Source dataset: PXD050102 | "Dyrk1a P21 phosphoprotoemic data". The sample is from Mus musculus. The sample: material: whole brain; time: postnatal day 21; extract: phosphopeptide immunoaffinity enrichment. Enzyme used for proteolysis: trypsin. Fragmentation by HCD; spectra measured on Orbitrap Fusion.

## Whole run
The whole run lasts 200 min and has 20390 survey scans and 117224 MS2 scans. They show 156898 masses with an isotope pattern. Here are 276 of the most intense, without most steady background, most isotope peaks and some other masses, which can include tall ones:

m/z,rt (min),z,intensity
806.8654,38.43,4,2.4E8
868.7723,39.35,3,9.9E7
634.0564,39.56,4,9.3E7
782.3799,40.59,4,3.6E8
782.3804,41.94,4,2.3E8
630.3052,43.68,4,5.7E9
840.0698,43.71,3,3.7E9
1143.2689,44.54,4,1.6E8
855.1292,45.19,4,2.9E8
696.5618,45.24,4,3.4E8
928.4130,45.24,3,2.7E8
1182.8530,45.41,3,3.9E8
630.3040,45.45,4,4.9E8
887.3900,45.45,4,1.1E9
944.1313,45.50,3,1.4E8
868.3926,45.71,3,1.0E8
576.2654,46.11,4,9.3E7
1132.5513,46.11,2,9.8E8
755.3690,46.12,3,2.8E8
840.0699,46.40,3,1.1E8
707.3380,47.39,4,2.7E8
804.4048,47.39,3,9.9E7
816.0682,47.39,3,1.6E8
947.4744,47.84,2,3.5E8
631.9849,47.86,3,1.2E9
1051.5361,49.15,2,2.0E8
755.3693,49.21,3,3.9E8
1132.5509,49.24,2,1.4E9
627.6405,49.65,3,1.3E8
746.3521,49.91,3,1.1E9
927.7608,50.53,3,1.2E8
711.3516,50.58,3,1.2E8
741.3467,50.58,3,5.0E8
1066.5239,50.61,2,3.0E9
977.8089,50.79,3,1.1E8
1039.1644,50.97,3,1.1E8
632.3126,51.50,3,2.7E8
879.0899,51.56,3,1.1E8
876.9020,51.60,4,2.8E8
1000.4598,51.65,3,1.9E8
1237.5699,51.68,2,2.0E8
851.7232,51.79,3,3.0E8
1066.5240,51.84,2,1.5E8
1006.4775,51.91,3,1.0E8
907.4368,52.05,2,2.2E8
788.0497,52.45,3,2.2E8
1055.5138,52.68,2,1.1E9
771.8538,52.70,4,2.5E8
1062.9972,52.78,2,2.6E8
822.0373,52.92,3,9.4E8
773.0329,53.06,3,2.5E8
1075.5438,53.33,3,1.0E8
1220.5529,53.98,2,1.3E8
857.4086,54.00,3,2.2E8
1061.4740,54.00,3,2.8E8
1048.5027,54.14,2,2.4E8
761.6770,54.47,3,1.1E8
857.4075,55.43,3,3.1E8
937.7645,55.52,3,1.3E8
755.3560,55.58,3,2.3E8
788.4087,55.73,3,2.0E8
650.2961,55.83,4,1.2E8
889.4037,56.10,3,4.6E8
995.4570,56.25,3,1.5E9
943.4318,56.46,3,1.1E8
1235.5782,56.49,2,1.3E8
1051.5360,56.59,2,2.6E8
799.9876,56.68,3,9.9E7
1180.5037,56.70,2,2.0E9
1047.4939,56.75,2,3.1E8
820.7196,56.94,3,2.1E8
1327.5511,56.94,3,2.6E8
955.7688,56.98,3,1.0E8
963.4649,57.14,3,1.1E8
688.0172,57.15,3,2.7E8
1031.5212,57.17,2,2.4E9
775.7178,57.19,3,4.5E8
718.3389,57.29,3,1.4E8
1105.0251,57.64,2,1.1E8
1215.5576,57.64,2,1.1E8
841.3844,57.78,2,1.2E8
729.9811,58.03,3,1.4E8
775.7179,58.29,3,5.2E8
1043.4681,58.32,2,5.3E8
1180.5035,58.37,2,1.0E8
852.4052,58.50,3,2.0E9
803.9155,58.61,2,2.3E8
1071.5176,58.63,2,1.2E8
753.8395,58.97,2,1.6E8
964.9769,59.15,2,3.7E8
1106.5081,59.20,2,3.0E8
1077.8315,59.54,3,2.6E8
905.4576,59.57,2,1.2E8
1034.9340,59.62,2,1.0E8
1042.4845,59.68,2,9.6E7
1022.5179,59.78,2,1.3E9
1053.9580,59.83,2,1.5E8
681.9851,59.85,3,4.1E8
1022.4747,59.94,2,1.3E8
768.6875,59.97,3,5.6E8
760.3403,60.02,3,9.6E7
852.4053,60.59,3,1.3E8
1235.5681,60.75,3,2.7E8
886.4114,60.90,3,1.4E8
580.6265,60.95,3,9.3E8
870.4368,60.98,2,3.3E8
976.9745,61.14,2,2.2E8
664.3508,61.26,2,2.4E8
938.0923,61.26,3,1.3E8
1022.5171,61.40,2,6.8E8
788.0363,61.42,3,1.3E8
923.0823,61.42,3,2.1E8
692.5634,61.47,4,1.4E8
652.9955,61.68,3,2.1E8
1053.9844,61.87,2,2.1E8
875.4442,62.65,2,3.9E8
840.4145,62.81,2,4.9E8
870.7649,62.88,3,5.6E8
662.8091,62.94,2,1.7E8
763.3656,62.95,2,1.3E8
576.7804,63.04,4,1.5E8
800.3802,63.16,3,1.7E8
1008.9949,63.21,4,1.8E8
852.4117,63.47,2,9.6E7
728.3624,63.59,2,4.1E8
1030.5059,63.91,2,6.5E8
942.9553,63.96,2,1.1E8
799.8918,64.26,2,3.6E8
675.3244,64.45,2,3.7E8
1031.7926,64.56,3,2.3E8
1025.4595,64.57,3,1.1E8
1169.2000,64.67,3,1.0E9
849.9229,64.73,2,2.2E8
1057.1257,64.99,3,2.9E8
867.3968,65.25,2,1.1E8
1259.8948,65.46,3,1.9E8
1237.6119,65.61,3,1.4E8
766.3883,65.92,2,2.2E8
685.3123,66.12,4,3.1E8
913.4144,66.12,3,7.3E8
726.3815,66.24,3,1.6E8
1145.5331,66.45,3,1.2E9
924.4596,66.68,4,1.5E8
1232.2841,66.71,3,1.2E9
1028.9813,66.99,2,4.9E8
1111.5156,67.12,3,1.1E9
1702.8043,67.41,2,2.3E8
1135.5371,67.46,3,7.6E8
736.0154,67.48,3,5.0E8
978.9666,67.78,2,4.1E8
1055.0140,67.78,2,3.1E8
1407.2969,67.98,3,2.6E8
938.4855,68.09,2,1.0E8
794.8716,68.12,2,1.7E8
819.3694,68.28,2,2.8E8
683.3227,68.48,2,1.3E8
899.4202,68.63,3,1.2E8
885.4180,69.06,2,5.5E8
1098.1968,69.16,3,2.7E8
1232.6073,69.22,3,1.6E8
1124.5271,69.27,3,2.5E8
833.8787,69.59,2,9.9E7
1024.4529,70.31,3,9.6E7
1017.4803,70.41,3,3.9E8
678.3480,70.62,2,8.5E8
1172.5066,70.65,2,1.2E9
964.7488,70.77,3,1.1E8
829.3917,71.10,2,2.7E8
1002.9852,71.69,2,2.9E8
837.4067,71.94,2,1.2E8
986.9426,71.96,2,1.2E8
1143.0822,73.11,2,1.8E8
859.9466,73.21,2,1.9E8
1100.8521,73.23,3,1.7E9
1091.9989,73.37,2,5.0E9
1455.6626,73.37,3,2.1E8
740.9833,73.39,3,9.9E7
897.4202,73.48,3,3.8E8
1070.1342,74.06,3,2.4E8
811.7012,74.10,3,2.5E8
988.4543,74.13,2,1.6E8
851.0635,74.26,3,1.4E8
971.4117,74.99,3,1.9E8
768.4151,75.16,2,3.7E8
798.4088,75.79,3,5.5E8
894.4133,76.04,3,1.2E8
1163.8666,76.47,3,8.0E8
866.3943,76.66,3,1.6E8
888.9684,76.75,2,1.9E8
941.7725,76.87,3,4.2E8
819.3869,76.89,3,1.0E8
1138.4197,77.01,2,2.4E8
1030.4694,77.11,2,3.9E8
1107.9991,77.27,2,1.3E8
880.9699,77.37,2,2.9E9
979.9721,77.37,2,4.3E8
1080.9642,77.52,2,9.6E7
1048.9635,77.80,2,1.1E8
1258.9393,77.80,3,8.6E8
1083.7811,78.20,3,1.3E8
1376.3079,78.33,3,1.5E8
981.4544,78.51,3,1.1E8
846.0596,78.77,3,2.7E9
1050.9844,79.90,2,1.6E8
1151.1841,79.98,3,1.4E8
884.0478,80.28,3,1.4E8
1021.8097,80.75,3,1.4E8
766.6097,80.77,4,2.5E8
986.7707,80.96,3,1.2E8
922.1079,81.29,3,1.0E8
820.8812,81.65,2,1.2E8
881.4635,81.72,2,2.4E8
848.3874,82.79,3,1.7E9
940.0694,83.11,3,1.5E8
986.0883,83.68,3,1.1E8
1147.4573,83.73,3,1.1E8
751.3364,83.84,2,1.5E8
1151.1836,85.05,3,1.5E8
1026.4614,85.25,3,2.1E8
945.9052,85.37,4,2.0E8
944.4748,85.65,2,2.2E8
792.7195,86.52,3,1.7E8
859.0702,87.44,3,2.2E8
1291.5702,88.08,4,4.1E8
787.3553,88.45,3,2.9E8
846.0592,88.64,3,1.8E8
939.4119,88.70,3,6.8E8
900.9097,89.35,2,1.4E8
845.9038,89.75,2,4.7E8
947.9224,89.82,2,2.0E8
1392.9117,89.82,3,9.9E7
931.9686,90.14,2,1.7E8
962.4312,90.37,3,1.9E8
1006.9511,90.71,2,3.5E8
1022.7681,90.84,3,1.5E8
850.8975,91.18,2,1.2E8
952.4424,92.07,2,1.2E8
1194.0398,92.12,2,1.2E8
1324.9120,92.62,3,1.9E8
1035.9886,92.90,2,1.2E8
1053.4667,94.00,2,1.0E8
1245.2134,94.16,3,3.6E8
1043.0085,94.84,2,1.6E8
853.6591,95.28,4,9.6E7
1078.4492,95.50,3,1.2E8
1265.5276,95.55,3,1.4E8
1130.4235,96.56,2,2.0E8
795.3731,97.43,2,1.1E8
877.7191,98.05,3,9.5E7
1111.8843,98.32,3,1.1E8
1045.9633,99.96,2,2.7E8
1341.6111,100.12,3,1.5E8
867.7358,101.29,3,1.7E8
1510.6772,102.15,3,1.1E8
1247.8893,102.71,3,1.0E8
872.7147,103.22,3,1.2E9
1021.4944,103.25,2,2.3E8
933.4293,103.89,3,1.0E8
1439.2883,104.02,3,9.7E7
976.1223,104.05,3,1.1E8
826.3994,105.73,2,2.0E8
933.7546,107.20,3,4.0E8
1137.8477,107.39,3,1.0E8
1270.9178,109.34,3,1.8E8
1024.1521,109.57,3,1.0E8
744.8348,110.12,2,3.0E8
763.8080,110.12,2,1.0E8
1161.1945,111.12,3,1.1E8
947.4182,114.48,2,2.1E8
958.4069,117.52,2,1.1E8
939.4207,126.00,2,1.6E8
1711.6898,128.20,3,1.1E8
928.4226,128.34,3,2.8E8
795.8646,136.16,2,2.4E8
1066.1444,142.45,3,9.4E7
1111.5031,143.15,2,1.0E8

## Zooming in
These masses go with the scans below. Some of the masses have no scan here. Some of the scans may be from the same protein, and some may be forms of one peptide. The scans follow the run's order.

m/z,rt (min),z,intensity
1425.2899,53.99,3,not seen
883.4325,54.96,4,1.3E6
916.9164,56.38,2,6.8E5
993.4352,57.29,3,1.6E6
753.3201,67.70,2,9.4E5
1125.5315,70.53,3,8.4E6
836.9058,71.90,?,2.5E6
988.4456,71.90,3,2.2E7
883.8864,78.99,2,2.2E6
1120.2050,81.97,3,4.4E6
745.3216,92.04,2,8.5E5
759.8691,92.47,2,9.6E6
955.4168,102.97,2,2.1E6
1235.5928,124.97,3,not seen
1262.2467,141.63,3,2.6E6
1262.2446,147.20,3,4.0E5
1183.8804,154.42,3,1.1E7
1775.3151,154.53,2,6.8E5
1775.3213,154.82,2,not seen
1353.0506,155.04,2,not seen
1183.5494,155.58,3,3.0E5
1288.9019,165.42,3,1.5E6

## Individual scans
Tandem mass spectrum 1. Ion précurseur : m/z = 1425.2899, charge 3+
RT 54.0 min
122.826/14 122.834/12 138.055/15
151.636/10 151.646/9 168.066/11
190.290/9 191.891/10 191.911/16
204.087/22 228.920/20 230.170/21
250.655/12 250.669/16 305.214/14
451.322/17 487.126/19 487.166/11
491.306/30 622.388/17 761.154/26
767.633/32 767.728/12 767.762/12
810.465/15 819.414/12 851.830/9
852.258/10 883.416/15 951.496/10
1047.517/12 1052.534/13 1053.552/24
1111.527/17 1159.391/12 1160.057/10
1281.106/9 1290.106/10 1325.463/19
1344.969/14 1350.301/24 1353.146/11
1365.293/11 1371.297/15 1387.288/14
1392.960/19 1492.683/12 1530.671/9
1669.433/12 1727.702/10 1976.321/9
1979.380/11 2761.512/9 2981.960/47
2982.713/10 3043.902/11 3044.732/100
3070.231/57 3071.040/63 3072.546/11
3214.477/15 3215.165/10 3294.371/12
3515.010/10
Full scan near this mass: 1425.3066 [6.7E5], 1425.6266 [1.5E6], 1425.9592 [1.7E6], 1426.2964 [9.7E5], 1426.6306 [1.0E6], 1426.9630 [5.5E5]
Suggested sequence: [TMTpro]-GGTM[Oxidation]TDLDEQDDES[Phospho]M[Oxidation]ETTGK[TMTpro]DEDENSTGNK[TMTpro]
Confidence in the match: 60%
Next best: [TMTpro]-GGTM[Oxidation]TDLDEQDDESM[Oxidation]ETT[Phospho]GK[TMTpro]DEDENSTGNK[TMTpro] [15%]; [TMTpro]-GGTM[Oxidation]TDLDEQDDESM[Oxidation]ET[Phospho]TGK[TMTpro]DEDENSTGNK[TMTpro] [15%]
Positional isomers that this scan does not fully resolve.
From: SWI/SNF complex subunit SMARCC2 (Smarcc2, Q6PDG5)
Annotation for the leading candidate:
  305.21 tag ion
  451.32 y1
  622.39 y3
  810.47 y5
  819.41 b6-CH4SO
  883.42 b6
  951.50 y12(2+)
  1052.53 y14(2+)
  1053.55 y7
  1111.53 b8
  1727.70 b13

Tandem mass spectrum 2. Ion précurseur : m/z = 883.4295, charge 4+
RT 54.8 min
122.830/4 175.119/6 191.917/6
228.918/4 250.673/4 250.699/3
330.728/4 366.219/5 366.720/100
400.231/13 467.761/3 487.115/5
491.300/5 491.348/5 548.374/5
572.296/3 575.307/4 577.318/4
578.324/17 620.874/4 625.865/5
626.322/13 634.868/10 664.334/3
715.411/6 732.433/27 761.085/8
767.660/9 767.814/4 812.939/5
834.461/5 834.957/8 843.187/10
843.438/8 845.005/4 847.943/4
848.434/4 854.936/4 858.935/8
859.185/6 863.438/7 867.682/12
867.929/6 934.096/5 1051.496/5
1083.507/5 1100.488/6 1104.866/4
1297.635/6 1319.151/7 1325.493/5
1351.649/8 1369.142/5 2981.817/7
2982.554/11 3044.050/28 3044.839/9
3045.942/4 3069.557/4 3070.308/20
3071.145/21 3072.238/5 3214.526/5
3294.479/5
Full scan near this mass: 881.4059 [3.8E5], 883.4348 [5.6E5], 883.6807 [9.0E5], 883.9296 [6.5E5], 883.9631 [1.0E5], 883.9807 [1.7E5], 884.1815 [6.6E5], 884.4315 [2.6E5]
Suggested sequence: [TMTpro]-RVGDPPQTLPEEPM[Oxidation]EVQGAERTS[Phospho]PEPQR
Confidence in the match: 80%
Next best: [TMTpro]-RVGDPPQTLPEEPM[Oxidation]EVQGAERT[Phospho]SPEPQR [5%]
Positional isomers that this scan does not fully resolve.
From: Large proline-rich protein BAG6 (Bag6, Q9Z1R2)
Annotation for the leading candidate:
  175.12 y1
  366.72 b4(2+)
  400.23 y3
  578.32 b8(2+)
  625.87 b9-H2O(2+)
  626.32 y5
  634.87 b9(2+)
  715.41 b4-NH3
  732.43 b4
  858.94 parent-H3PO4(4+)
  859.19 parent-H3PO4(4+) iso1

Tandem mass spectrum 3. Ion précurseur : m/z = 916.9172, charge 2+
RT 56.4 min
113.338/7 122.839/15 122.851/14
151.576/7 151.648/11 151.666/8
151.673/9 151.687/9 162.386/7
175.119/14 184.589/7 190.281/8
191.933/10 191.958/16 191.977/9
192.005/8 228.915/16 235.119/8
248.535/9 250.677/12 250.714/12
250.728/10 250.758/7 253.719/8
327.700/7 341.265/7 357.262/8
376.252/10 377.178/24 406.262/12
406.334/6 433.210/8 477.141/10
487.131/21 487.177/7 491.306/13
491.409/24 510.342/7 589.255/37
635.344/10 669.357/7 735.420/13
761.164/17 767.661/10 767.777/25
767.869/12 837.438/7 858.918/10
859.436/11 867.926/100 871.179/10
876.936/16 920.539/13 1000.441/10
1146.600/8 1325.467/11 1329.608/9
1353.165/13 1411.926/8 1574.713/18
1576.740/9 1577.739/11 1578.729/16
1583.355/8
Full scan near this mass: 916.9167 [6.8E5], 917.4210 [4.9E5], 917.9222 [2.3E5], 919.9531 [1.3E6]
Suggested sequence: [TMTpro]-TLTDEVNS[Phospho]PDSDR
Confidence in the match: 70%
Next best: anything else [30%]
From: SWI/SNF complex subunit SMARCC2 (Smarcc2, Q6PDG5), if the peptide is right
Annotation:
  175.12 y1
  377.18 y3
  406.26 b1
  589.26 y5
  735.42 b4
  867.93 parent-H3PO4(2+)
  1000.44 y9-H3PO4
  1146.60 b8-H3PO4

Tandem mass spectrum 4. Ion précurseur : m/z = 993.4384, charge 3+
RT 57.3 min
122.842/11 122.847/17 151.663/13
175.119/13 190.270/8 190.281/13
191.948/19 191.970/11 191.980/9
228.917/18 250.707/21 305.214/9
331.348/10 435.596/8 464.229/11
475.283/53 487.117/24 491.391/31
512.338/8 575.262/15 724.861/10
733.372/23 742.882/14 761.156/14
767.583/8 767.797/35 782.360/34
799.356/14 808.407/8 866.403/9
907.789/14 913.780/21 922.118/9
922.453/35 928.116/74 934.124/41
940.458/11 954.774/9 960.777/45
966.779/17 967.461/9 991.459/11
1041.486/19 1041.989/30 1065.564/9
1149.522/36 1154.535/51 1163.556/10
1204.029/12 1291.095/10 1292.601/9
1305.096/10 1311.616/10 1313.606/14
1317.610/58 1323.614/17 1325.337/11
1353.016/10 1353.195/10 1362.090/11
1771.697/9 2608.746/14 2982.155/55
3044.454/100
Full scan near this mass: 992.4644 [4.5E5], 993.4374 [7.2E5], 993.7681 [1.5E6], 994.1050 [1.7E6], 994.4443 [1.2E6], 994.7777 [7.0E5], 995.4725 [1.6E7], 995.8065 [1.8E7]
Suggested sequence: [TMTpro]-TS[Phospho]PEPQRENAS[Phospho]PAPGTTAEEAMSR
Confidence in the match: 85%
Next best: anything else [15%]
From: Large proline-rich protein BAG6 (Bag6, Q9Z1R2)
Annotation:
  175.12 y1
  305.21 tag ion
  464.23 y4
  475.28 b2-H3PO4
  575.26 y11(2+)
  782.36 b11-H3PO4(2+)
  799.36 b4
  866.40 b13-H3PO4(2+)
  960.78 parent-H3PO4(3+)
  1041.49 y20-H3PO4(2+)
  1041.99 y20-H3PO4(2+) iso1
  1149.52 y11
  1154.54 y22-H3PO4(2+)
  1317.61 y13

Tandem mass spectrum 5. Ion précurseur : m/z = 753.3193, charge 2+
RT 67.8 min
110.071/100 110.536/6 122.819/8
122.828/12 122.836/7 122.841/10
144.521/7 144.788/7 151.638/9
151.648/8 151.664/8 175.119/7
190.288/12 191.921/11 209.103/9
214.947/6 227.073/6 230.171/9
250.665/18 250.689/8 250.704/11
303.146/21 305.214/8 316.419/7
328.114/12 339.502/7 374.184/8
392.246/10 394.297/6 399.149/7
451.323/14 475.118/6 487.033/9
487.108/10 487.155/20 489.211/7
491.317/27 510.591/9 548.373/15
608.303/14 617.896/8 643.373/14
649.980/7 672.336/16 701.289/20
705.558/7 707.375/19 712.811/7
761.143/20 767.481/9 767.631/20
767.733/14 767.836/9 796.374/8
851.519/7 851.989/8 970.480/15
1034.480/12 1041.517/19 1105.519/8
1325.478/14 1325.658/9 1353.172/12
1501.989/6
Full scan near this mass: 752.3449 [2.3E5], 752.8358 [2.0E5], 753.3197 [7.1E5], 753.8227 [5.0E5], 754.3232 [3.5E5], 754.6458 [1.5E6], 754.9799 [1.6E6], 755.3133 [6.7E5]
Suggested sequence: [TMTpro]-SM[Oxidation]S[Phospho]VPDDAHF
Confidence in the match: 98%
From: SH3 and multiple ankyrin repeat domains protein 1 (Shank1, D3YZU1)
Annotation:
  110.07 imm(H)
  303.15 y2
  305.21 tag ion
  328.11 int PDD
  374.18 y3
  392.25 b1
  399.15 int PDDA
  489.21 y4
  608.30 b3-H3PO4
  701.29 y6
  707.38 b4-H3PO4
  1034.48 b7-H3PO4
  1105.52 b8-H3PO4

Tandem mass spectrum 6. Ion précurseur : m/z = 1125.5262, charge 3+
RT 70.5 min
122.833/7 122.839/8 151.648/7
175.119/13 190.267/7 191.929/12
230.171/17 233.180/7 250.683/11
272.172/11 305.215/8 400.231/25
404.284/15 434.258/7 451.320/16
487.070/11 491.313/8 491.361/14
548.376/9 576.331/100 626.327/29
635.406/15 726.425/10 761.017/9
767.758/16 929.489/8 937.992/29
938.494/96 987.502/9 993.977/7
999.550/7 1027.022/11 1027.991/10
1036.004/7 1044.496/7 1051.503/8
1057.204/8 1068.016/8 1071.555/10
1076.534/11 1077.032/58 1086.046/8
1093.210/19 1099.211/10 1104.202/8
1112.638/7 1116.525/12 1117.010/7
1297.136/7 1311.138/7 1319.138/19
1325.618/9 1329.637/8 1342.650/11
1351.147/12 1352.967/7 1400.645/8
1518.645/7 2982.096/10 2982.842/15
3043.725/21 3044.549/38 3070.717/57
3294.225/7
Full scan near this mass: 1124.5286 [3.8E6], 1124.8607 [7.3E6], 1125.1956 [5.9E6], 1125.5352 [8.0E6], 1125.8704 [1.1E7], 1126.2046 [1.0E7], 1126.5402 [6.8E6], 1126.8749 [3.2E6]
Suggested sequence: [TMTpro]-VGDPPQTLPEEPM[Oxidation]EVQGAERTS[Phospho]PEPQR
Confidence in the match: 80%
Next best: [TMTpro]-VGDPPQTLPEEPM[Oxidation]EVQGAERT[Phospho]SPEPQR [10%]
Positional isomers that this scan does not fully resolve.
From: Large proline-rich protein BAG6 (Bag6, Q9Z1R2)
Annotation for the leading candidate:
  175.12 y1
  305.22 tag ion
  400.23 y3
  404.28 b1
  576.33 b3
  626.33 y5
  999.55 b7
  1104.20 parent-CH4SO(3+)
  1112.64 b8
  1351.15 y24-H3PO4(2+)

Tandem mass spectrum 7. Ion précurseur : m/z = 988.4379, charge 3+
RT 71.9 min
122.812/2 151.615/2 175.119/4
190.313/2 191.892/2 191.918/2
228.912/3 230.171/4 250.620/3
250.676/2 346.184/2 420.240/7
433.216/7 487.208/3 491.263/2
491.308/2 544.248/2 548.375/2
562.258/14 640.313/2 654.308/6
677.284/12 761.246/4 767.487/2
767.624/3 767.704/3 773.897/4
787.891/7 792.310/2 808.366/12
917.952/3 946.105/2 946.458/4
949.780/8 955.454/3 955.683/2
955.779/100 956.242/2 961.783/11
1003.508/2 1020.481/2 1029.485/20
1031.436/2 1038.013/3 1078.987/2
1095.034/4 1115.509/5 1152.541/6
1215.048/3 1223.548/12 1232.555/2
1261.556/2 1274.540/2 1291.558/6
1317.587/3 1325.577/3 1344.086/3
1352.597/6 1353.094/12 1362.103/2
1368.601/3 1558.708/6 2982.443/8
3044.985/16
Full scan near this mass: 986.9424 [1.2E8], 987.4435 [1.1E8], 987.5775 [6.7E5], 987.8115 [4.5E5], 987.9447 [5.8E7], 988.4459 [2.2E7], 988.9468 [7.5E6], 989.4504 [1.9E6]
Suggested sequence: [TMTpro]-DSEGDSQGARPGLPYGLS[Phospho]DDESGGGR
Confidence in the match: 99%
From: Zinc finger protein 513 (Znf513, Q6PD29)
Annotation:
  175.12 y1
  346.18 y4
  420.24 b1
  433.22 y5
  544.25 y6-H2O
  562.26 y6
  654.31 b10(2+)
  677.28 y7
  787.89 b13(2+)
  792.31 y8
  808.37 b5
  917.95 b15(2+)
  946.46 b16(2+)
  955.78 parent-H3PO4(3+)
  1029.49 y21-H3PO4(2+)
  1031.44 y11-H3PO4
  1095.03 b19-H3PO4(2+)
  1115.51 y23-H3PO4(2+)
  1152.54 b20-H3PO4(2+)
  1223.55 y25-H3PO4(2+)
  1291.56 y13-H3PO4
  1317.59 b24-H3PO4(2+)
  1558.71 y16-H3PO4

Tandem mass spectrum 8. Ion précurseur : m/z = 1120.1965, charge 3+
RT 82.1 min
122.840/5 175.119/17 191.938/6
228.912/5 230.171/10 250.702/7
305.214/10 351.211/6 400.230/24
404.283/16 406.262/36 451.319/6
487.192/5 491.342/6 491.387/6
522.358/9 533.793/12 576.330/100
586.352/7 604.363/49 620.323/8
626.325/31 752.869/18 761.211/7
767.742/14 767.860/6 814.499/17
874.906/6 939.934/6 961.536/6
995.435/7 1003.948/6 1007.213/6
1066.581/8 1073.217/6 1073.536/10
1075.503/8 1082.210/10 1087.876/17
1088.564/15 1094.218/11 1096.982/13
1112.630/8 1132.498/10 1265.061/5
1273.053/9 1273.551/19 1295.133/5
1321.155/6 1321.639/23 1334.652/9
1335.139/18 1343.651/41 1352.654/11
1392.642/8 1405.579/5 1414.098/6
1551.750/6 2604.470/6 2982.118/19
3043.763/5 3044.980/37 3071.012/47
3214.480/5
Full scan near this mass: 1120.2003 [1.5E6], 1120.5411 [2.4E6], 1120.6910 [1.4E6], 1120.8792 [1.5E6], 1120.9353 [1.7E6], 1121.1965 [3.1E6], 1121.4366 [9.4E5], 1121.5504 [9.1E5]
Suggested sequence: [TMTpro]-VGDPPQTLPEEPMEVQGAERTS[Phospho]PEPQR
Confidence in the match: 80%
Next best: [TMTpro]-VGDPPQTLPEEPMEVQGAERT[Phospho]SPEPQR [10%]
Positional isomers that this scan does not fully resolve.
From: Large proline-rich protein BAG6 (Bag6, Q9Z1R2)
Annotation for the leading candidate:
  175.12 y1
  305.21 tag ion
  400.23 y3
  404.28 b1
  576.33 b3
  626.33 y5
  767.86 y13(2+)
  1112.63 b8

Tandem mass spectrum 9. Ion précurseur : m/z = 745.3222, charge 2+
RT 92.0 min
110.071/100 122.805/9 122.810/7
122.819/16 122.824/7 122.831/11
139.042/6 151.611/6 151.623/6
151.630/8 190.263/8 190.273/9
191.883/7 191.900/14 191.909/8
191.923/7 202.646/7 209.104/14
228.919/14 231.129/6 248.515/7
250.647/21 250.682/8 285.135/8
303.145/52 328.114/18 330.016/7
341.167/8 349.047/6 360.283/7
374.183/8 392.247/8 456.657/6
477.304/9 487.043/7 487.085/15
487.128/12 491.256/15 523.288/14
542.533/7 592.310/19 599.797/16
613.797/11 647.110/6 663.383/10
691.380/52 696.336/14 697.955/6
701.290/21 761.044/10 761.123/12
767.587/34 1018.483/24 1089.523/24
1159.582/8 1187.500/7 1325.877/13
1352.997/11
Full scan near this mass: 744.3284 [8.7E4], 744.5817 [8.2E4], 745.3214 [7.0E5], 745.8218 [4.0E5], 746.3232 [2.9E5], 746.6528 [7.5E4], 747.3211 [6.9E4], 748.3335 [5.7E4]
Compared with scan 5, the neutral mass is about 15.99 Da lighter. Shared peaks include that scan's b1, y2, y3 and y6.
Suggested sequence: [TMTpro]-SMS[Phospho]VPDDAHF
Confidence in the match: 99%
From: SH3 and multiple ankyrin repeat domains protein 1 (Shank1, D3YZU1)
Annotation:
  110.07 imm(H)
  209.10 int AH
  285.14 y2-H2O
  303.15 y2
  328.11 int PDD
  374.18 y3
  392.25 b1
  523.29 b2
  592.31 b3-H3PO4
  613.80 b9-H3PO4(2+)
  691.38 b4-H3PO4
  696.34 parent-H3PO4(2+)
  701.29 y6
  1018.48 b7-H3PO4
  1089.52 b8-H3PO4
  1187.50 b8

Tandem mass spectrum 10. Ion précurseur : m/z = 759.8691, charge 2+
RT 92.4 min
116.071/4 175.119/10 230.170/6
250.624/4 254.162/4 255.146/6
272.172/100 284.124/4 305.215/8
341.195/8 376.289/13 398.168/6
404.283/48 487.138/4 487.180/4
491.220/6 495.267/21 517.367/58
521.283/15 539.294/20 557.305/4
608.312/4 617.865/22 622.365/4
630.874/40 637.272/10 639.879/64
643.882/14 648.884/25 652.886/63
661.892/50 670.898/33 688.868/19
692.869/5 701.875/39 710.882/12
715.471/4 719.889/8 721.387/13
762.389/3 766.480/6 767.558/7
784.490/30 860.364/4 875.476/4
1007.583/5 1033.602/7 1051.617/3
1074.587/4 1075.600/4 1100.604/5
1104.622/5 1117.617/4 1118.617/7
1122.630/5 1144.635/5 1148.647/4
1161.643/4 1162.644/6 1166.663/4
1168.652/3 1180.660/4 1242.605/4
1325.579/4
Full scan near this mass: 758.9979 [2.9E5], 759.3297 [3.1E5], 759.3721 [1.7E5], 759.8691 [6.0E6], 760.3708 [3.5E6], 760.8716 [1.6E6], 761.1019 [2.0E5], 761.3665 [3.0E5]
Suggested sequence: [TMTpro]-VLPTS[Phospho]PTS[Phospho]PR
Confidence in the match: 98%
From: SH3 and multiple ankyrin repeat domains protein 1 (Shank1, D3YZU1)
Annotation:
  175.12 y1
  254.16 y2-H2O
  255.15 y2-NH3
  272.17 y2
  305.22 tag ion
  341.20 y3-H3PO4
  376.29 a1
  404.28 b1
  517.37 b2
  539.29 y5-H3PO4
  637.27 y5
  710.88 parent-H3PO4(2+)
  715.47 b4
  784.49 b5-H3PO4

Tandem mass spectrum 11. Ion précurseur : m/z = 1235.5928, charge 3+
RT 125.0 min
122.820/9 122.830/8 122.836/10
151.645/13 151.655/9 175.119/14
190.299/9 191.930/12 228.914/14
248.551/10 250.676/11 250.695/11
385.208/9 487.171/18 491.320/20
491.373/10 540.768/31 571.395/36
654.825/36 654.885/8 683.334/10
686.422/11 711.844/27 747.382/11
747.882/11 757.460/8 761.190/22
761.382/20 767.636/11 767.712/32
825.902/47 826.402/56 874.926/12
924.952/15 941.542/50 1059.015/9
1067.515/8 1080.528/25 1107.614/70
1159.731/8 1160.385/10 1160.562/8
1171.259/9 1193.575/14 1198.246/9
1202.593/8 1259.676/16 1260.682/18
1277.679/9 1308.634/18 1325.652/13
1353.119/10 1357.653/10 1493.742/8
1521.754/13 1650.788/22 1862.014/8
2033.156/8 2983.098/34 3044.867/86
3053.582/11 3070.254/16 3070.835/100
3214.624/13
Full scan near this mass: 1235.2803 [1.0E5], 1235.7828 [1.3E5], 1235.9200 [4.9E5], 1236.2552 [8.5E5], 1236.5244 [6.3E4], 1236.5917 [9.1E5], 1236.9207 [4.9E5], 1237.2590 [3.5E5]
Suggested sequence: [TMTpro]-RDTSSNDINGGVEPTPSTVST[Phospho]PS[Phospho]PSADLLGLR
Confidence in the match: 30%
Next best: [TMTpro]-RDTSSNDINGGVEPT[Phospho]PSTVSTPS[Phospho]PSADLLGLR [10%]; [TMTpro]-RDTSSNDINGGVEPTPS[Phospho]TVSTPS[Phospho]PSADLLGLR [10%]; [TMTpro]-RDTSSNDINGGVEPTPSTVS[Phospho]TPS[Phospho]PSADLLGLR [5%]; anything else [45%]
Positional isomers that this scan does not fully resolve.
From: AP-2 complex subunit alpha-1 (Ap2a1, P17426), if the peptide is right
Annotation for the leading candidate:
  175.12 y1
  385.21 int PSTV
  540.77 b7(2+)
  571.40 y5
  686.42 y6
  757.46 y7
  941.54 y9
  1080.53 b7
  1107.61 y11-H3PO4

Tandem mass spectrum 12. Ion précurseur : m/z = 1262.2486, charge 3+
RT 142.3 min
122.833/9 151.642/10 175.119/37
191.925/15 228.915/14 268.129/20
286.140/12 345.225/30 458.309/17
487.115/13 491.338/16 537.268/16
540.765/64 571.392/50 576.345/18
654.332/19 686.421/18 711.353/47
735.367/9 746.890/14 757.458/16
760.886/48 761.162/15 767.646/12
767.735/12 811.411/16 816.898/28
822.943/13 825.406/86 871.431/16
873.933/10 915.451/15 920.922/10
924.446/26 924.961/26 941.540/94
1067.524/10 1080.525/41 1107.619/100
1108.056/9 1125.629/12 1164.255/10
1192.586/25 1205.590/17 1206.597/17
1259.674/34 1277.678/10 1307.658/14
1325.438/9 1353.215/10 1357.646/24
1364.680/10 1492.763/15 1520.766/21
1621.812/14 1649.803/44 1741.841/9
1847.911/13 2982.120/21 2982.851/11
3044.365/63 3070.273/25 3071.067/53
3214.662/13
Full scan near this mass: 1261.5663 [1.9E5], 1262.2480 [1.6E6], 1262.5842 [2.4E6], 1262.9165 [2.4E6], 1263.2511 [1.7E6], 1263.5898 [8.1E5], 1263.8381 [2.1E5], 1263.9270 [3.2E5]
Suggested sequence: [TMTpro]-RDTSSNDINGGVEPTPSTVS[Phospho]T[Phospho]PS[Phospho]PSADLLGLR
Confidence in the match: 35%
Next best: [TMTpro]-RDTSSNDINGGVEPTPS[Phospho]TVST[Phospho]PS[Phospho]PSADLLGLR [25%]; [TMTpro]-RDTSSNDINGGVEPTPST[Phospho]VST[Phospho]PS[Phospho]PSADLLGLR [15%]; [TMTpro]-RDTSSNDINGGVEPT[Phospho]PSTVST[Phospho]PS[Phospho]PSADLLGLR [10%]; anything else [15%]
Positional isomers that this scan does not fully resolve.
From: AP-2 complex subunit alpha-1 (Ap2a1, P17426)
Annotation for the leading candidate:
  175.12 y1
  268.13 int GVE-H2O
  286.14 int GVE
  345.23 y3
  458.31 y4
  540.77 b7(2+)
  571.39 y5
  576.35 b2
  654.33 b9(2+)
  686.42 y6
  711.35 b11(2+)
  757.46 y7
  760.89 b12(2+)
  816.90 b13-NH3(2+)
  825.41 b13(2+)
  873.93 b14(2+)
  915.45 b15-H2O(2+)
  941.54 y9
  1080.53 b7
  1107.62 y11-H3PO4
  1205.59 y11
  1206.60 y11 iso1
  1307.66 b9
  1364.68 b10
  1492.76 a12
  1520.77 b12
  1621.81 a13
  1649.80 b13
  1847.91 b15

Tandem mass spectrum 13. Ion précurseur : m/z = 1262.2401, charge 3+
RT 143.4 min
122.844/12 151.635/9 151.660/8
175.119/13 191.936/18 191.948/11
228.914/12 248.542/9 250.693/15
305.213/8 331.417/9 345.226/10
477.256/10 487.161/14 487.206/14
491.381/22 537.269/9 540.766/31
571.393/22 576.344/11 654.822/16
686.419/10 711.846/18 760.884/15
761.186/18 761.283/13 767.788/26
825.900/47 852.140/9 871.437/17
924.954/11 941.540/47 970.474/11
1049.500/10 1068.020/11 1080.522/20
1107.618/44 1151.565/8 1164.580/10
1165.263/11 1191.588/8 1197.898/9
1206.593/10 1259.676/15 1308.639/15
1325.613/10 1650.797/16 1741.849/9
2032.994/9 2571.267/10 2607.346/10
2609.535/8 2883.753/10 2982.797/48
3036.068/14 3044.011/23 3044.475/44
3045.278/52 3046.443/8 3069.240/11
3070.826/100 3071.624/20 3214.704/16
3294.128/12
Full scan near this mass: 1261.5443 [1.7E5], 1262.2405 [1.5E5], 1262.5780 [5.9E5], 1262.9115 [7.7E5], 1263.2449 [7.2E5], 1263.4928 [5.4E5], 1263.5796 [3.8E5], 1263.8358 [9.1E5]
Suggested sequence: [TMTpro]-RDTSSNDINGGVEPT[Phospho]PSTVST[Phospho]PS[Phospho]PSADLLGLR
Confidence in the match: 25%
Next best: [TMTpro]-RDTSSNDINGGVEPTPS[Phospho]TVST[Phospho]PS[Phospho]PSADLLGLR [15%]; [TMTpro]-RDTSSNDINGGVEPTPSTVS[Phospho]T[Phospho]PS[Phospho]PSADLLGLR [15%]; [TMTpro]-RDTSSNDINGGVEPTPST[Phospho]VST[Phospho]PS[Phospho]PSADLLGLR [10%]; anything else [35%]
Positional isomers that this scan does not fully resolve.
From: AP-2 complex subunit alpha-1 (Ap2a1, P17426), if the peptide is right
Annotation for the leading candidate:
  175.12 y1
  305.21 tag ion
  345.23 y3
  540.77 b7(2+)
  571.39 y5
  576.34 b2
  686.42 y6
  760.88 b12(2+)
  941.54 y9
  1080.52 b7
  1107.62 y11-H3PO4

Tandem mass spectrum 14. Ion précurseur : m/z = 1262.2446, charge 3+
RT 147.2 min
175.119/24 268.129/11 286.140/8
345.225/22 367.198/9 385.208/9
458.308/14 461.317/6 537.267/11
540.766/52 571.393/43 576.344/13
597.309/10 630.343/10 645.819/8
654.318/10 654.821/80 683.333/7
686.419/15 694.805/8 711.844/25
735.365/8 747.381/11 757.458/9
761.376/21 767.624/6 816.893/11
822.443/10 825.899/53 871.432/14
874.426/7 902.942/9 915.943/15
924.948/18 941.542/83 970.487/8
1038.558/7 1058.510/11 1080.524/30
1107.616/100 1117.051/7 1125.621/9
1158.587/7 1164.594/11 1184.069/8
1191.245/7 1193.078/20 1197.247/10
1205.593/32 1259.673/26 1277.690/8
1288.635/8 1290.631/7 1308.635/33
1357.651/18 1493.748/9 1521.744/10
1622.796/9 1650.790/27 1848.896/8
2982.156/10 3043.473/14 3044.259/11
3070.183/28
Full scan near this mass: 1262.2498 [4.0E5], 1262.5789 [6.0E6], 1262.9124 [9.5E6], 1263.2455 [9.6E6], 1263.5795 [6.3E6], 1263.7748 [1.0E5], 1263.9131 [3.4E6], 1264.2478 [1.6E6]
Suggested sequence: [TMTpro]-RDTSSNDINGGVEPTPSTVS[Phospho]T[Phospho]PS[Phospho]PSADLLGLR
Confidence in the match: 30%
Next best: [TMTpro]-RDTSSNDINGGVEPT[Phospho]PSTVST[Phospho]PS[Phospho]PSADLLGLR [25%]; [TMTpro]-RDTSSNDINGGVEPTPS[Phospho]TVST[Phospho]PS[Phospho]PSADLLGLR [20%]; [TMTpro]-RDTSSNDINGGVEPTPST[Phospho]VST[Phospho]PS[Phospho]PSADLLGLR [10%]; anything else [15%]
Positional isomers that this scan does not fully resolve.
From: AP-2 complex subunit alpha-1 (Ap2a1, P17426)
Annotation for the leading candidate:
  175.12 y1
  268.13 int GVE-H2O
  286.14 int GVE
  345.23 y3
  385.21 int PSTV
  458.31 y4
  461.32 b1
  540.77 b7(2+)
  571.39 y5
  576.34 b2
  597.31 b8(2+)
  645.82 b9-NH3(2+)
  686.42 y6
  757.46 y7
  816.89 b13-NH3(2+)
  915.94 b15-NH3(2+)
  941.54 y9
  1058.51 b18-NH3(2+)
  1080.52 b7
  1107.62 y11-H3PO4
  1205.59 y11
  1288.64 y12-H3PO4
  1290.63 b9-NH3

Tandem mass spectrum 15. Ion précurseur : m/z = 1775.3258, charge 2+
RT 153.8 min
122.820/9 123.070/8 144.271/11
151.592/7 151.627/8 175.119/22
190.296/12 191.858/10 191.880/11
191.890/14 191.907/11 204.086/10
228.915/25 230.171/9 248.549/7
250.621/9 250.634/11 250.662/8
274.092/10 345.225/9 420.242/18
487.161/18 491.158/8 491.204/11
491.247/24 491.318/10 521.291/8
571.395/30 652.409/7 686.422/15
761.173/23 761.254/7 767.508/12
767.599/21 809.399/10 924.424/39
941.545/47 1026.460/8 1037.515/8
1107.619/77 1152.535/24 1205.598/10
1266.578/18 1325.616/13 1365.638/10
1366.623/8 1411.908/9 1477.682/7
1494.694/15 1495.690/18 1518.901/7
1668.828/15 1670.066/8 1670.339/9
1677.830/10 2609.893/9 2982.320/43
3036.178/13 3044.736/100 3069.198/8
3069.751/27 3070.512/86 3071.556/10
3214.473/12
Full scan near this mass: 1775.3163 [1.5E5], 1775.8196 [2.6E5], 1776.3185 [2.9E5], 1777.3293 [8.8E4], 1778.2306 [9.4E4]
Suggested sequence: [TMTpro]-DTSSNDIN[Deamidated]GGVEPT[Phospho]PSTVSTPS[Phospho]PSADLLGLR
Confidence in the match: 90%
From: AP-2 complex subunit alpha-1 (Ap2a1, P17426)
Annotation:
  175.12 y1
  345.23 y3
  420.24 b1
  521.29 b2
  571.40 y5
  686.42 y6
  809.40 b5
  924.42 b6
  941.55 y9
  1037.52 b7
  1107.62 y11-H3PO4
  1152.54 b8
  1205.60 y11
  1266.58 b10
  1365.64 b11
  1494.69 b12
  1495.69 b12 iso1

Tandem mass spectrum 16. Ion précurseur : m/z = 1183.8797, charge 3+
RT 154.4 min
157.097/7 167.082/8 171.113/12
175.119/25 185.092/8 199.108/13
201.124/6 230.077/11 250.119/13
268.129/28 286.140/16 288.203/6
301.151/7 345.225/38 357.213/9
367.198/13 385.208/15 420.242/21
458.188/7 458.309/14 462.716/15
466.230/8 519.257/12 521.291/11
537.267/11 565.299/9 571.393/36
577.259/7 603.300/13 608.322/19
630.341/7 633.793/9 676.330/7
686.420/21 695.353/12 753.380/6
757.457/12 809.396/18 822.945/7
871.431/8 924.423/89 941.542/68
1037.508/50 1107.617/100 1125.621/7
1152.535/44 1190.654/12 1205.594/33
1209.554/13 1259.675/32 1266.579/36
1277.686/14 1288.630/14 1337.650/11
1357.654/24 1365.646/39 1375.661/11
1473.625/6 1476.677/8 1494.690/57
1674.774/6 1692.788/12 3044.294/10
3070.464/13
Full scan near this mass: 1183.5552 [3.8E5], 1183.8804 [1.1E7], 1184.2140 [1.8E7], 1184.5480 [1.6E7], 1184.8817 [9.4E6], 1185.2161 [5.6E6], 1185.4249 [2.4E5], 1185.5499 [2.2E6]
Same neutral mass as scan 15, in a different charge state. A modification may sit on another residue here, which would move the fragments between the two sites. The peaks in common include scan 15's b11, b12, y1, y3, y5, y6, y9 and y11.
Suggested sequence: [TMTpro]-DTSSNDIN[Deamidated]GGVEPTPSTVS[Phospho]TPS[Phospho]PSADLLGLR
Confidence in the match: 90%
From: AP-2 complex subunit alpha-1 (Ap2a1, P17426)
Annotation:
  157.10 int GV
  167.08 int PS-H2O
  171.11 int LG
  175.12 y1
  185.09 int PS
  199.11 int PT
  201.12 int TV
  230.08 int ND
  286.14 int IN[Deamidated]G
  288.20 y2
  345.23 y3
  385.21 int PSTV
  420.24 b1
  458.19 int NDIN[Deamidated]
  458.31 y4
  521.29 b2
  571.39 y5
  603.30 y11(2+)
  608.32 b3
  686.42 y6
  695.35 b4
  757.46 y7
  809.40 b5
  924.42 b6
  941.54 y9
  1037.51 b7
  1107.62 y11-H3PO4
  1152.54 b8
  1205.59 y11
  1209.55 b9
  1266.58 b10
  1288.63 y12-H2O
  1337.65 a11
  1365.65 b11
  1375.66 y13-H3PO4
  1476.68 b12-H2O
  1494.69 b12
  1674.77 b14-H2O
  1692.79 b14

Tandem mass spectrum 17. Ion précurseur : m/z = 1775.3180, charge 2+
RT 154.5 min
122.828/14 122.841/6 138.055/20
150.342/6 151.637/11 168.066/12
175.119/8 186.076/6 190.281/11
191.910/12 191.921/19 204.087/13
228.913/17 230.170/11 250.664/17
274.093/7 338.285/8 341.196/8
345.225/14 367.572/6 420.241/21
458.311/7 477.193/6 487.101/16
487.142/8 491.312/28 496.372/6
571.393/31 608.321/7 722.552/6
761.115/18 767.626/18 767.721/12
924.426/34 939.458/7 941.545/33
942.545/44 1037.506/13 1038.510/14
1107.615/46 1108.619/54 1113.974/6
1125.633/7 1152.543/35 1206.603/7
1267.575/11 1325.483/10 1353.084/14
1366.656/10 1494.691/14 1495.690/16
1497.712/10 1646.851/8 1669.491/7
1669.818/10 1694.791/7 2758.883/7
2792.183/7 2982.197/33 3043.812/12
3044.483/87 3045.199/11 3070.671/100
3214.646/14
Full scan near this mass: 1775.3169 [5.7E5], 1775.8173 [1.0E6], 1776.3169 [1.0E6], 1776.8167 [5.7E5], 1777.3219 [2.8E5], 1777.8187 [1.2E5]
Same neutral mass as scan 16, in a different charge state and at about the same time. A modification may sit on another residue here, which would move the fragments between the two sites. Shared peaks include that scan's b7, b8, b12, y1, y3, y4, y5 and y9.
Suggested sequence: [TMTpro]-DTSSNDIN[Deamidated]GGVEPT[Phospho]PS[Phospho]TVSTPSPSADLLGLR
Confidence in the match: 90%
From: AP-2 complex subunit alpha-1 (Ap2a1, P17426)
Annotation:
  175.12 y1
  345.23 y3
  420.24 b1
  458.31 y4
  571.39 y5
  608.32 b3
  924.43 b6
  941.55 y9
  1037.51 b7
  1038.51 b7 iso1
  1107.62 y11-H2O
  1108.62 y11-H2O iso1
  1125.63 y11
  1152.54 b8
  1494.69 b12
  1495.69 b12 iso1

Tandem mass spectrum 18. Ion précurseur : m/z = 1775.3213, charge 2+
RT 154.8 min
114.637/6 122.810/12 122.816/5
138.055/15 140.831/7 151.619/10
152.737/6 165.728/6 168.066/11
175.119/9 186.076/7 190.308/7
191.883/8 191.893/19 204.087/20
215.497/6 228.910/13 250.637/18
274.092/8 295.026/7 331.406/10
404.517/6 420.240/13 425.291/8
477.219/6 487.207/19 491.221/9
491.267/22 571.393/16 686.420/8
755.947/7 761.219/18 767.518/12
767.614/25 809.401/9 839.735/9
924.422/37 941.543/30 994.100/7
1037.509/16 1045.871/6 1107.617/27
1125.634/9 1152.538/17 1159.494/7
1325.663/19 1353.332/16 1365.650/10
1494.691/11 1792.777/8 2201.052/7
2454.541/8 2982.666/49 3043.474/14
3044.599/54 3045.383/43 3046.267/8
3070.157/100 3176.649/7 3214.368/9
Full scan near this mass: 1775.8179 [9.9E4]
The same precursor as scan 17 and at about the same time. Recurring here: scan 17's b6, b7, b8, b12, y1, y5, y9 and y11.
Suggested sequence: [TMTpro]-DTSSNDIN[Deamidated]GGVEPT[Phospho]PS[Phospho]TVSTPSPSADLLGLR
Confidence in the match: 90%
From: AP-2 complex subunit alpha-1 (Ap2a1, P17426)
Annotation:
  175.12 y1
  420.24 b1
  571.39 y5
  686.42 y6
  809.40 b5
  924.42 b6
  941.54 y9
  1037.51 b7
  1107.62 y11-H2O
  1125.63 y11
  1152.54 b8
  1365.65 b11
  1494.69 b12

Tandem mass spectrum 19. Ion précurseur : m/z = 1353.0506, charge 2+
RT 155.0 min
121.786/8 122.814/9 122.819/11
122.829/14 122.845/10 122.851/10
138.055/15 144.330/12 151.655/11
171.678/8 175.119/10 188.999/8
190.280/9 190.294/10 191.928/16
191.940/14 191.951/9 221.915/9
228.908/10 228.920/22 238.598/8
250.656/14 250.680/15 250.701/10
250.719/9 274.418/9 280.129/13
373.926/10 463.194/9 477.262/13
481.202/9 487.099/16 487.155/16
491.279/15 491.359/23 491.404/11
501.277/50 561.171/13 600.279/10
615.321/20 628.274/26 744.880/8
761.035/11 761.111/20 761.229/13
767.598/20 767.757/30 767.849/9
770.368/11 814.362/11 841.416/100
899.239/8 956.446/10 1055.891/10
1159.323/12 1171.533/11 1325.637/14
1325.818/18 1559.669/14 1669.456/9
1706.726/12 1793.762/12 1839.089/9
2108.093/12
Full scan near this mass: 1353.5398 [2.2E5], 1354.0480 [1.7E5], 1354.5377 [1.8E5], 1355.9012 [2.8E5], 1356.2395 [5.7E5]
Suggested sequence: [Acetyl]-AS[Phospho]PGSGFWSFGSEDGSADPENPGTAR
Confidence in the match: 85%
Next best: anything else [15%]
From: Glutamate decarboxylase 2 (Gad2, P48320)
Annotation:
  175.12 y1
  280.13 b3-H3PO4
  481.20 b6-H3PO4
  501.28 y5
  561.17 b6-H2O
  615.32 y6
  628.27 b7-H3PO4
  841.42 y8
  956.45 y9
  1171.53 y12
  1559.67 y16
  1706.73 y17
  1793.76 y18

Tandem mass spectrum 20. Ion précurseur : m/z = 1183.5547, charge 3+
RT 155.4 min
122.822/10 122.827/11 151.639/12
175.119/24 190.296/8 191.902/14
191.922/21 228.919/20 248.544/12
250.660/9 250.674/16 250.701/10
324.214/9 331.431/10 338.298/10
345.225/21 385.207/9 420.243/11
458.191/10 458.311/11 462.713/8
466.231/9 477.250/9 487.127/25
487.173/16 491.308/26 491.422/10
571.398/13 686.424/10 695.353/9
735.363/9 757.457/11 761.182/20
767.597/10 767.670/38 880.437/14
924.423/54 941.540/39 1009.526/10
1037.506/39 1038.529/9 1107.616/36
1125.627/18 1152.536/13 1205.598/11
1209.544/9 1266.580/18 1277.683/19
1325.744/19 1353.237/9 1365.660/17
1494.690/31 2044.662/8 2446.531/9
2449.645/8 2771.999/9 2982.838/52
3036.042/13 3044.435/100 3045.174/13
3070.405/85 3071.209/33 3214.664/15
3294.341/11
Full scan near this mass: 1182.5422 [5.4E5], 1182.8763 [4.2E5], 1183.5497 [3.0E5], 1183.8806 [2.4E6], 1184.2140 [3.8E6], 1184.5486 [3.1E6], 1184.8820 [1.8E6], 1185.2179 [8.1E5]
Suggested sequence: [TMTpro]-DTSSNDINGGVEPTPSTVST[Phospho]PS[Phospho]PSADLLGLR
Confidence in the match: 50%
Next best: [TMTpro]-DTSSNDINGGVEPTPSTVS[Phospho]TPS[Phospho]PSADLLGLR [15%]; [TMTpro]-DTSSNDINGGVEPTPS[Phospho]TVSTPS[Phospho]PSADLLGLR [10%]; [TMTpro]-DTSSNDINGGVEPTPST[Phospho]VSTPS[Phospho]PSADLLGLR [5%]; anything else [20%]
Positional isomers that this scan does not fully resolve.
From: AP-2 complex subunit alpha-1 (Ap2a1, P17426), if the peptide is right
Annotation for the leading candidate:
  175.12 y1
  345.23 y3
  385.21 int PSTV
  420.24 b1
  458.31 y4
  571.40 y5
  686.42 y6
  695.35 b4
  757.46 y7
  880.44 y17-H3PO4(2+)
  924.42 b6
  941.54 y9
  1037.51 b7
  1107.62 y11-H3PO4
  1205.60 y11

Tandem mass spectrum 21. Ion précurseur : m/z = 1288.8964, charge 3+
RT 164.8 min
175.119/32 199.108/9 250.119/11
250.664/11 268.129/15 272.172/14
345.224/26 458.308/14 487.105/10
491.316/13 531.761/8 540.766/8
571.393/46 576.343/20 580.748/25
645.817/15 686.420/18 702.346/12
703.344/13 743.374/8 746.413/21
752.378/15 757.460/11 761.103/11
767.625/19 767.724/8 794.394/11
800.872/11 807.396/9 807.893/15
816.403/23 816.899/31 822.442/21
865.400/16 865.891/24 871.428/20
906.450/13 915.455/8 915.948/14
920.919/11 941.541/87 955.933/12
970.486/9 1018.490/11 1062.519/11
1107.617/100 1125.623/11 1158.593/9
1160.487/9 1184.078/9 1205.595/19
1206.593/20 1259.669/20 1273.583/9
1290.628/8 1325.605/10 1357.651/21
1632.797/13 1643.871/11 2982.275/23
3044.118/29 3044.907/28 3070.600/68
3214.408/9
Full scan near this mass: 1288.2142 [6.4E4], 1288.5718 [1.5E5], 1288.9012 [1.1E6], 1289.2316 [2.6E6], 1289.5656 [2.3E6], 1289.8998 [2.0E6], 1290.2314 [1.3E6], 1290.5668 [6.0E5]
Relative to scan 15, this peptide measures about 315.03 Da heavier. Shared peaks include scan 15's y1, y3, y5, y6, y9 and y11.
Suggested sequence: [TMTpro]-RDT[Phospho]SSNDINGGVEPTPS[Phospho]TVST[Phospho]PS[Phospho]PSADLLGLR
Confidence in the match: 70%
Next best: [TMTpro]-RDT[Phospho]SSNDINGGVEPT[Phospho]PSTVST[Phospho]PS[Phospho]PSADLLGLR [10%]; [TMTpro]-RDT[Phospho]SSNDINGGVEPTPS[Phospho]TVS[Phospho]TPS[Phospho]PSADLLGLR [5%]; anything else [15%]
Positional isomers that this scan does not fully resolve.
From: AP-2 complex subunit alpha-1 (Ap2a1, P17426)
Annotation for the leading candidate:
  175.12 y1
  199.11 int PT
  345.22 y3
  458.31 y4
  531.76 b7-H3PO4(2+)
  571.39 y5
  576.34 b2
  580.75 b7(2+)
  686.42 y6
  702.35 b11-H3PO4(2+)
  746.41 b4-H3PO4
  757.46 y7
  800.87 b12(2+)
  816.40 b13-H3PO4(2+)
  816.90 b13-H3PO4(2+) iso1
  865.40 b13(2+)
  915.46 b15-H3PO4(2+)
  941.54 y9
  955.93 b15-NH3(2+)
  1062.52 b7-H3PO4
  1107.62 y11-H3PO4
  1160.49 b7
  1205.60 y11
  1206.59 y11 iso1
  1273.58 b8

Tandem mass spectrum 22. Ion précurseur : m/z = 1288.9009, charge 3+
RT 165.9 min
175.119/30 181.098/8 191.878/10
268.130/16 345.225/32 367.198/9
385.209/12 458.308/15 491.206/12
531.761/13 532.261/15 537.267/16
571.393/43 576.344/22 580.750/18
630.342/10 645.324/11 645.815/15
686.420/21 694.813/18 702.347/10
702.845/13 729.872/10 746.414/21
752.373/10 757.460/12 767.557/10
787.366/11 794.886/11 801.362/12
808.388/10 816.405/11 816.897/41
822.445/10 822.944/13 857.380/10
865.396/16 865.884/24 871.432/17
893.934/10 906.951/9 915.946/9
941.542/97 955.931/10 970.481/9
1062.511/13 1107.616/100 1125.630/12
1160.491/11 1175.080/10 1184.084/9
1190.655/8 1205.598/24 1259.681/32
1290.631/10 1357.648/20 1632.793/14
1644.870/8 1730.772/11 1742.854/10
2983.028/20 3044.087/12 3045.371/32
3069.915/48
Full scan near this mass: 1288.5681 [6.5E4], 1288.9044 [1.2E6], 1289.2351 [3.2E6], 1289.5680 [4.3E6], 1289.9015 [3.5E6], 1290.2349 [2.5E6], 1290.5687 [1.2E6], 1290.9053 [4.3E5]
Suggested sequence: [TMTpro]-RDT[Phospho]SSNDINGGVEPT[Phospho]PSTVST[Phospho]PS[Phospho]PSADLLGLR
Confidence in the match: 30%
Next best: [TMTpro]-RDT[Phospho]SSNDINGGVEPTPS[Phospho]TVST[Phospho]PS[Phospho]PSADLLGLR [25%]; [TMTpro]-RDTS[Phospho]SNDINGGVEPT[Phospho]PS[Phospho]TVSTPS[Phospho]PSADLLGLR [10%]; [TMTpro]-RDTSS[Phospho]NDINGGVEPT[Phospho]PS[Phospho]TVSTPS[Phospho]PSADLLGLR [5%]; anything else [30%]
Positional isomers that this scan does not fully resolve.
From: AP-2 complex subunit alpha-1 (Ap2a1, P17426), if the peptide is right
Annotation for the leading candidate:
  175.12 y1
  345.23 y3
  385.21 int PSTV
  458.31 y4
  531.76 b7-H3PO4(2+)
  532.26 b7-H3PO4(2+) iso1
  571.39 y5
  576.34 b2
  580.75 b7(2+)
  645.32 b9-H3PO4(2+)
  686.42 y6
  702.35 b11-H3PO4(2+)
  702.85 b11-H3PO4(2+) iso1
  746.41 b4-H3PO4
  757.46 y7
  816.41 b13-H3PO4(2+)
  865.40 b13(2+)
  941.54 y9
  1062.51 b7-H3PO4
  1107.62 y11-H3PO4
  1160.49 b7
  1205.60 y11

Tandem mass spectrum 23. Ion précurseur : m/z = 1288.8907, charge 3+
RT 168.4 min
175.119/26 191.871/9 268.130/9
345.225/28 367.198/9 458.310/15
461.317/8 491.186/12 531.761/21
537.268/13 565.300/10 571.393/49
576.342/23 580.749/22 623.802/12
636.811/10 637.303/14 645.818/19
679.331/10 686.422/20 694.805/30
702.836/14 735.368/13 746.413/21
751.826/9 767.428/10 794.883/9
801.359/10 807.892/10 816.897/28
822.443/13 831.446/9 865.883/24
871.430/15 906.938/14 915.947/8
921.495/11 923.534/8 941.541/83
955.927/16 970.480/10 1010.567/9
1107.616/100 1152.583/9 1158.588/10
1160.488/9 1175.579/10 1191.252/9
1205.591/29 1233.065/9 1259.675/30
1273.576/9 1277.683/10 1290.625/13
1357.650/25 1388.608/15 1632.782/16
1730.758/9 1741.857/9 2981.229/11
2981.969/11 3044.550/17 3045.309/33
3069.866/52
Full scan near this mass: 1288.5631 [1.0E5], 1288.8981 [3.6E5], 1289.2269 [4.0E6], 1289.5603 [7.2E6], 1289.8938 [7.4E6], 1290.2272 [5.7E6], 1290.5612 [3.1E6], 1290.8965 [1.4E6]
Suggested sequence: [TMTpro]-RDTS[Phospho]SNDINGGVEPT[Phospho]PSTVST[Phospho]PS[Phospho]PSADLLGLR
Confidence in the match: 40%
Next best: [TMTpro]-RDTS[Phospho]SNDINGGVEPTPS[Phospho]TVST[Phospho]PS[Phospho]PSADLLGLR [25%]; [TMTpro]-RDTS[Phospho]SNDINGGVEPT[Phospho]PS[Phospho]TVSTPS[Phospho]PSADLLGLR [5%]; anything else [30%]
Positional isomers that this scan does not fully resolve.
From: AP-2 complex subunit alpha-1 (Ap2a1, P17426), if the peptide is right
Annotation for the leading candidate:
  175.12 y1
  345.23 y3
  458.31 y4
  461.32 b1
  531.76 b7-H3PO4(2+)
  571.39 y5
  576.34 b2
  580.75 b7(2+)
  686.42 y6
  746.41 b4-H3PO4
  923.53 y9-H2O
  941.54 y9
  1010.57 y10-H3PO4
  1107.62 y11-H3PO4
  1160.49 b7
  1205.59 y11
  1273.58 b8

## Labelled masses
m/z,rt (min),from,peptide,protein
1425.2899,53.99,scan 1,[TMTpro]-GGTM[Oxidation]TDLDEQDDES[Phospho]M[Oxidation]ETTGK[TMTpro]DEDENSTGNK[TMTpro] (site uncertain),Smarcc2
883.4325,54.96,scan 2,[TMTpro]-RVGDPPQTLPEEPM[Oxidation]EVQGAERTS[Phospho]PEPQR (site uncertain),Bag6
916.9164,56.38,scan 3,[TMTpro]-TLTDEVNS[Phospho]PDSDR (uncertain),"Smarcc2, if the peptide is right"
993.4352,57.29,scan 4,[TMTpro]-TS[Phospho]PEPQRENAS[Phospho]PAPGTTAEEAMSR,Bag6
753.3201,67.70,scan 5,[TMTpro]-SM[Oxidation]S[Phospho]VPDDAHF,Shank1
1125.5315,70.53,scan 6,[TMTpro]-VGDPPQTLPEEPM[Oxidation]EVQGAERTS[Phospho]PEPQR (site uncertain),Bag6
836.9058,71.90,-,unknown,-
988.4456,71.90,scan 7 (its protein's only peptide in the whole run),[TMTpro]-DSEGDSQGARPGLPYGLS[Phospho]DDESGGGR,Znf513 (rests on one peptide)
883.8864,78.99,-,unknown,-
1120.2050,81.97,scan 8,[TMTpro]-VGDPPQTLPEEPMEVQGAERTS[Phospho]PEPQR (site uncertain),Bag6
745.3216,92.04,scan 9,[TMTpro]-SMS[Phospho]VPDDAHF,Shank1
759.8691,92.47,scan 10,[TMTpro]-VLPTS[Phospho]PTS[Phospho]PR,Shank1
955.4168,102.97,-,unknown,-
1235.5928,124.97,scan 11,[TMTpro]-RDTSSNDINGGVEPTPSTVST[Phospho]PS[Phospho]PSADLLGLR (only a guess),"Ap2a1, if the peptide is right"
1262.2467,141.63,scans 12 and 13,[TMTpro]-RDTSSNDINGGVEPTPSTVS[Phospho]T[Phospho]PS[Phospho]PSADLLGLR (site uncertain),Ap2a1
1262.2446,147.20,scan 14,[TMTpro]-RDTSSNDINGGVEPTPSTVS[Phospho]T[Phospho]PS[Phospho]PSADLLGLR (site uncertain),Ap2a1
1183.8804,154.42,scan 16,[TMTpro]-DTSSNDIN[Deamidated]GGVEPTPSTVS[Phospho]TPS[Phospho]PSADLLGLR,Ap2a1
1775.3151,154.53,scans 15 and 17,[TMTpro]-DTSSNDIN[Deamidated]GGVEPT[Phospho]PSTVSTPS[Phospho]PSADLLGLR,Ap2a1
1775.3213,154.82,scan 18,[TMTpro]-DTSSNDIN[Deamidated]GGVEPT[Phospho]PS[Phospho]TVSTPSPSADLLGLR,Ap2a1
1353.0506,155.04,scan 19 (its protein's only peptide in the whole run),[Acetyl]-AS[Phospho]PGSGFWSFGSEDGSADPENPGTAR,Gad2 (rests on one peptide)
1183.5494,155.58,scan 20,[TMTpro]-DTSSNDINGGVEPTPSTVST[Phospho]PS[Phospho]PSADLLGLR (only a guess),"Ap2a1, if the peptide is right"
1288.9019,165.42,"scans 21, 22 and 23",[TMTpro]-RDT[Phospho]SSNDINGGVEPTPS[Phospho]TVST[Phospho]PS[Phospho]PSADLLGLR (site uncertain),Ap2a1

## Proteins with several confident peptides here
- Scans 2, 4, 6 and 8: 3 peptides of Large proline-rich protein BAG6 (Bag6, Q9Z1R2). These scans cover residues 964-1008 of its 1154 residues.
- Scans 5, 9 and 10: 2 peptides of SH3 and multiple ankyrin repeat domains protein 1 (Shank1, D3YZU1). These scans cover residues 61-70 and 1532-1541 of its 2167 residues.
- Scans 12, 14, 15, 16, 17, 18 and 21: 2 peptides of AP-2 complex subunit alpha-1 (Ap2a1, P17426). These scans cover residues 633-664 of its 977 residues. Scans 11, 13, 20, 22 and 23 may belong here too.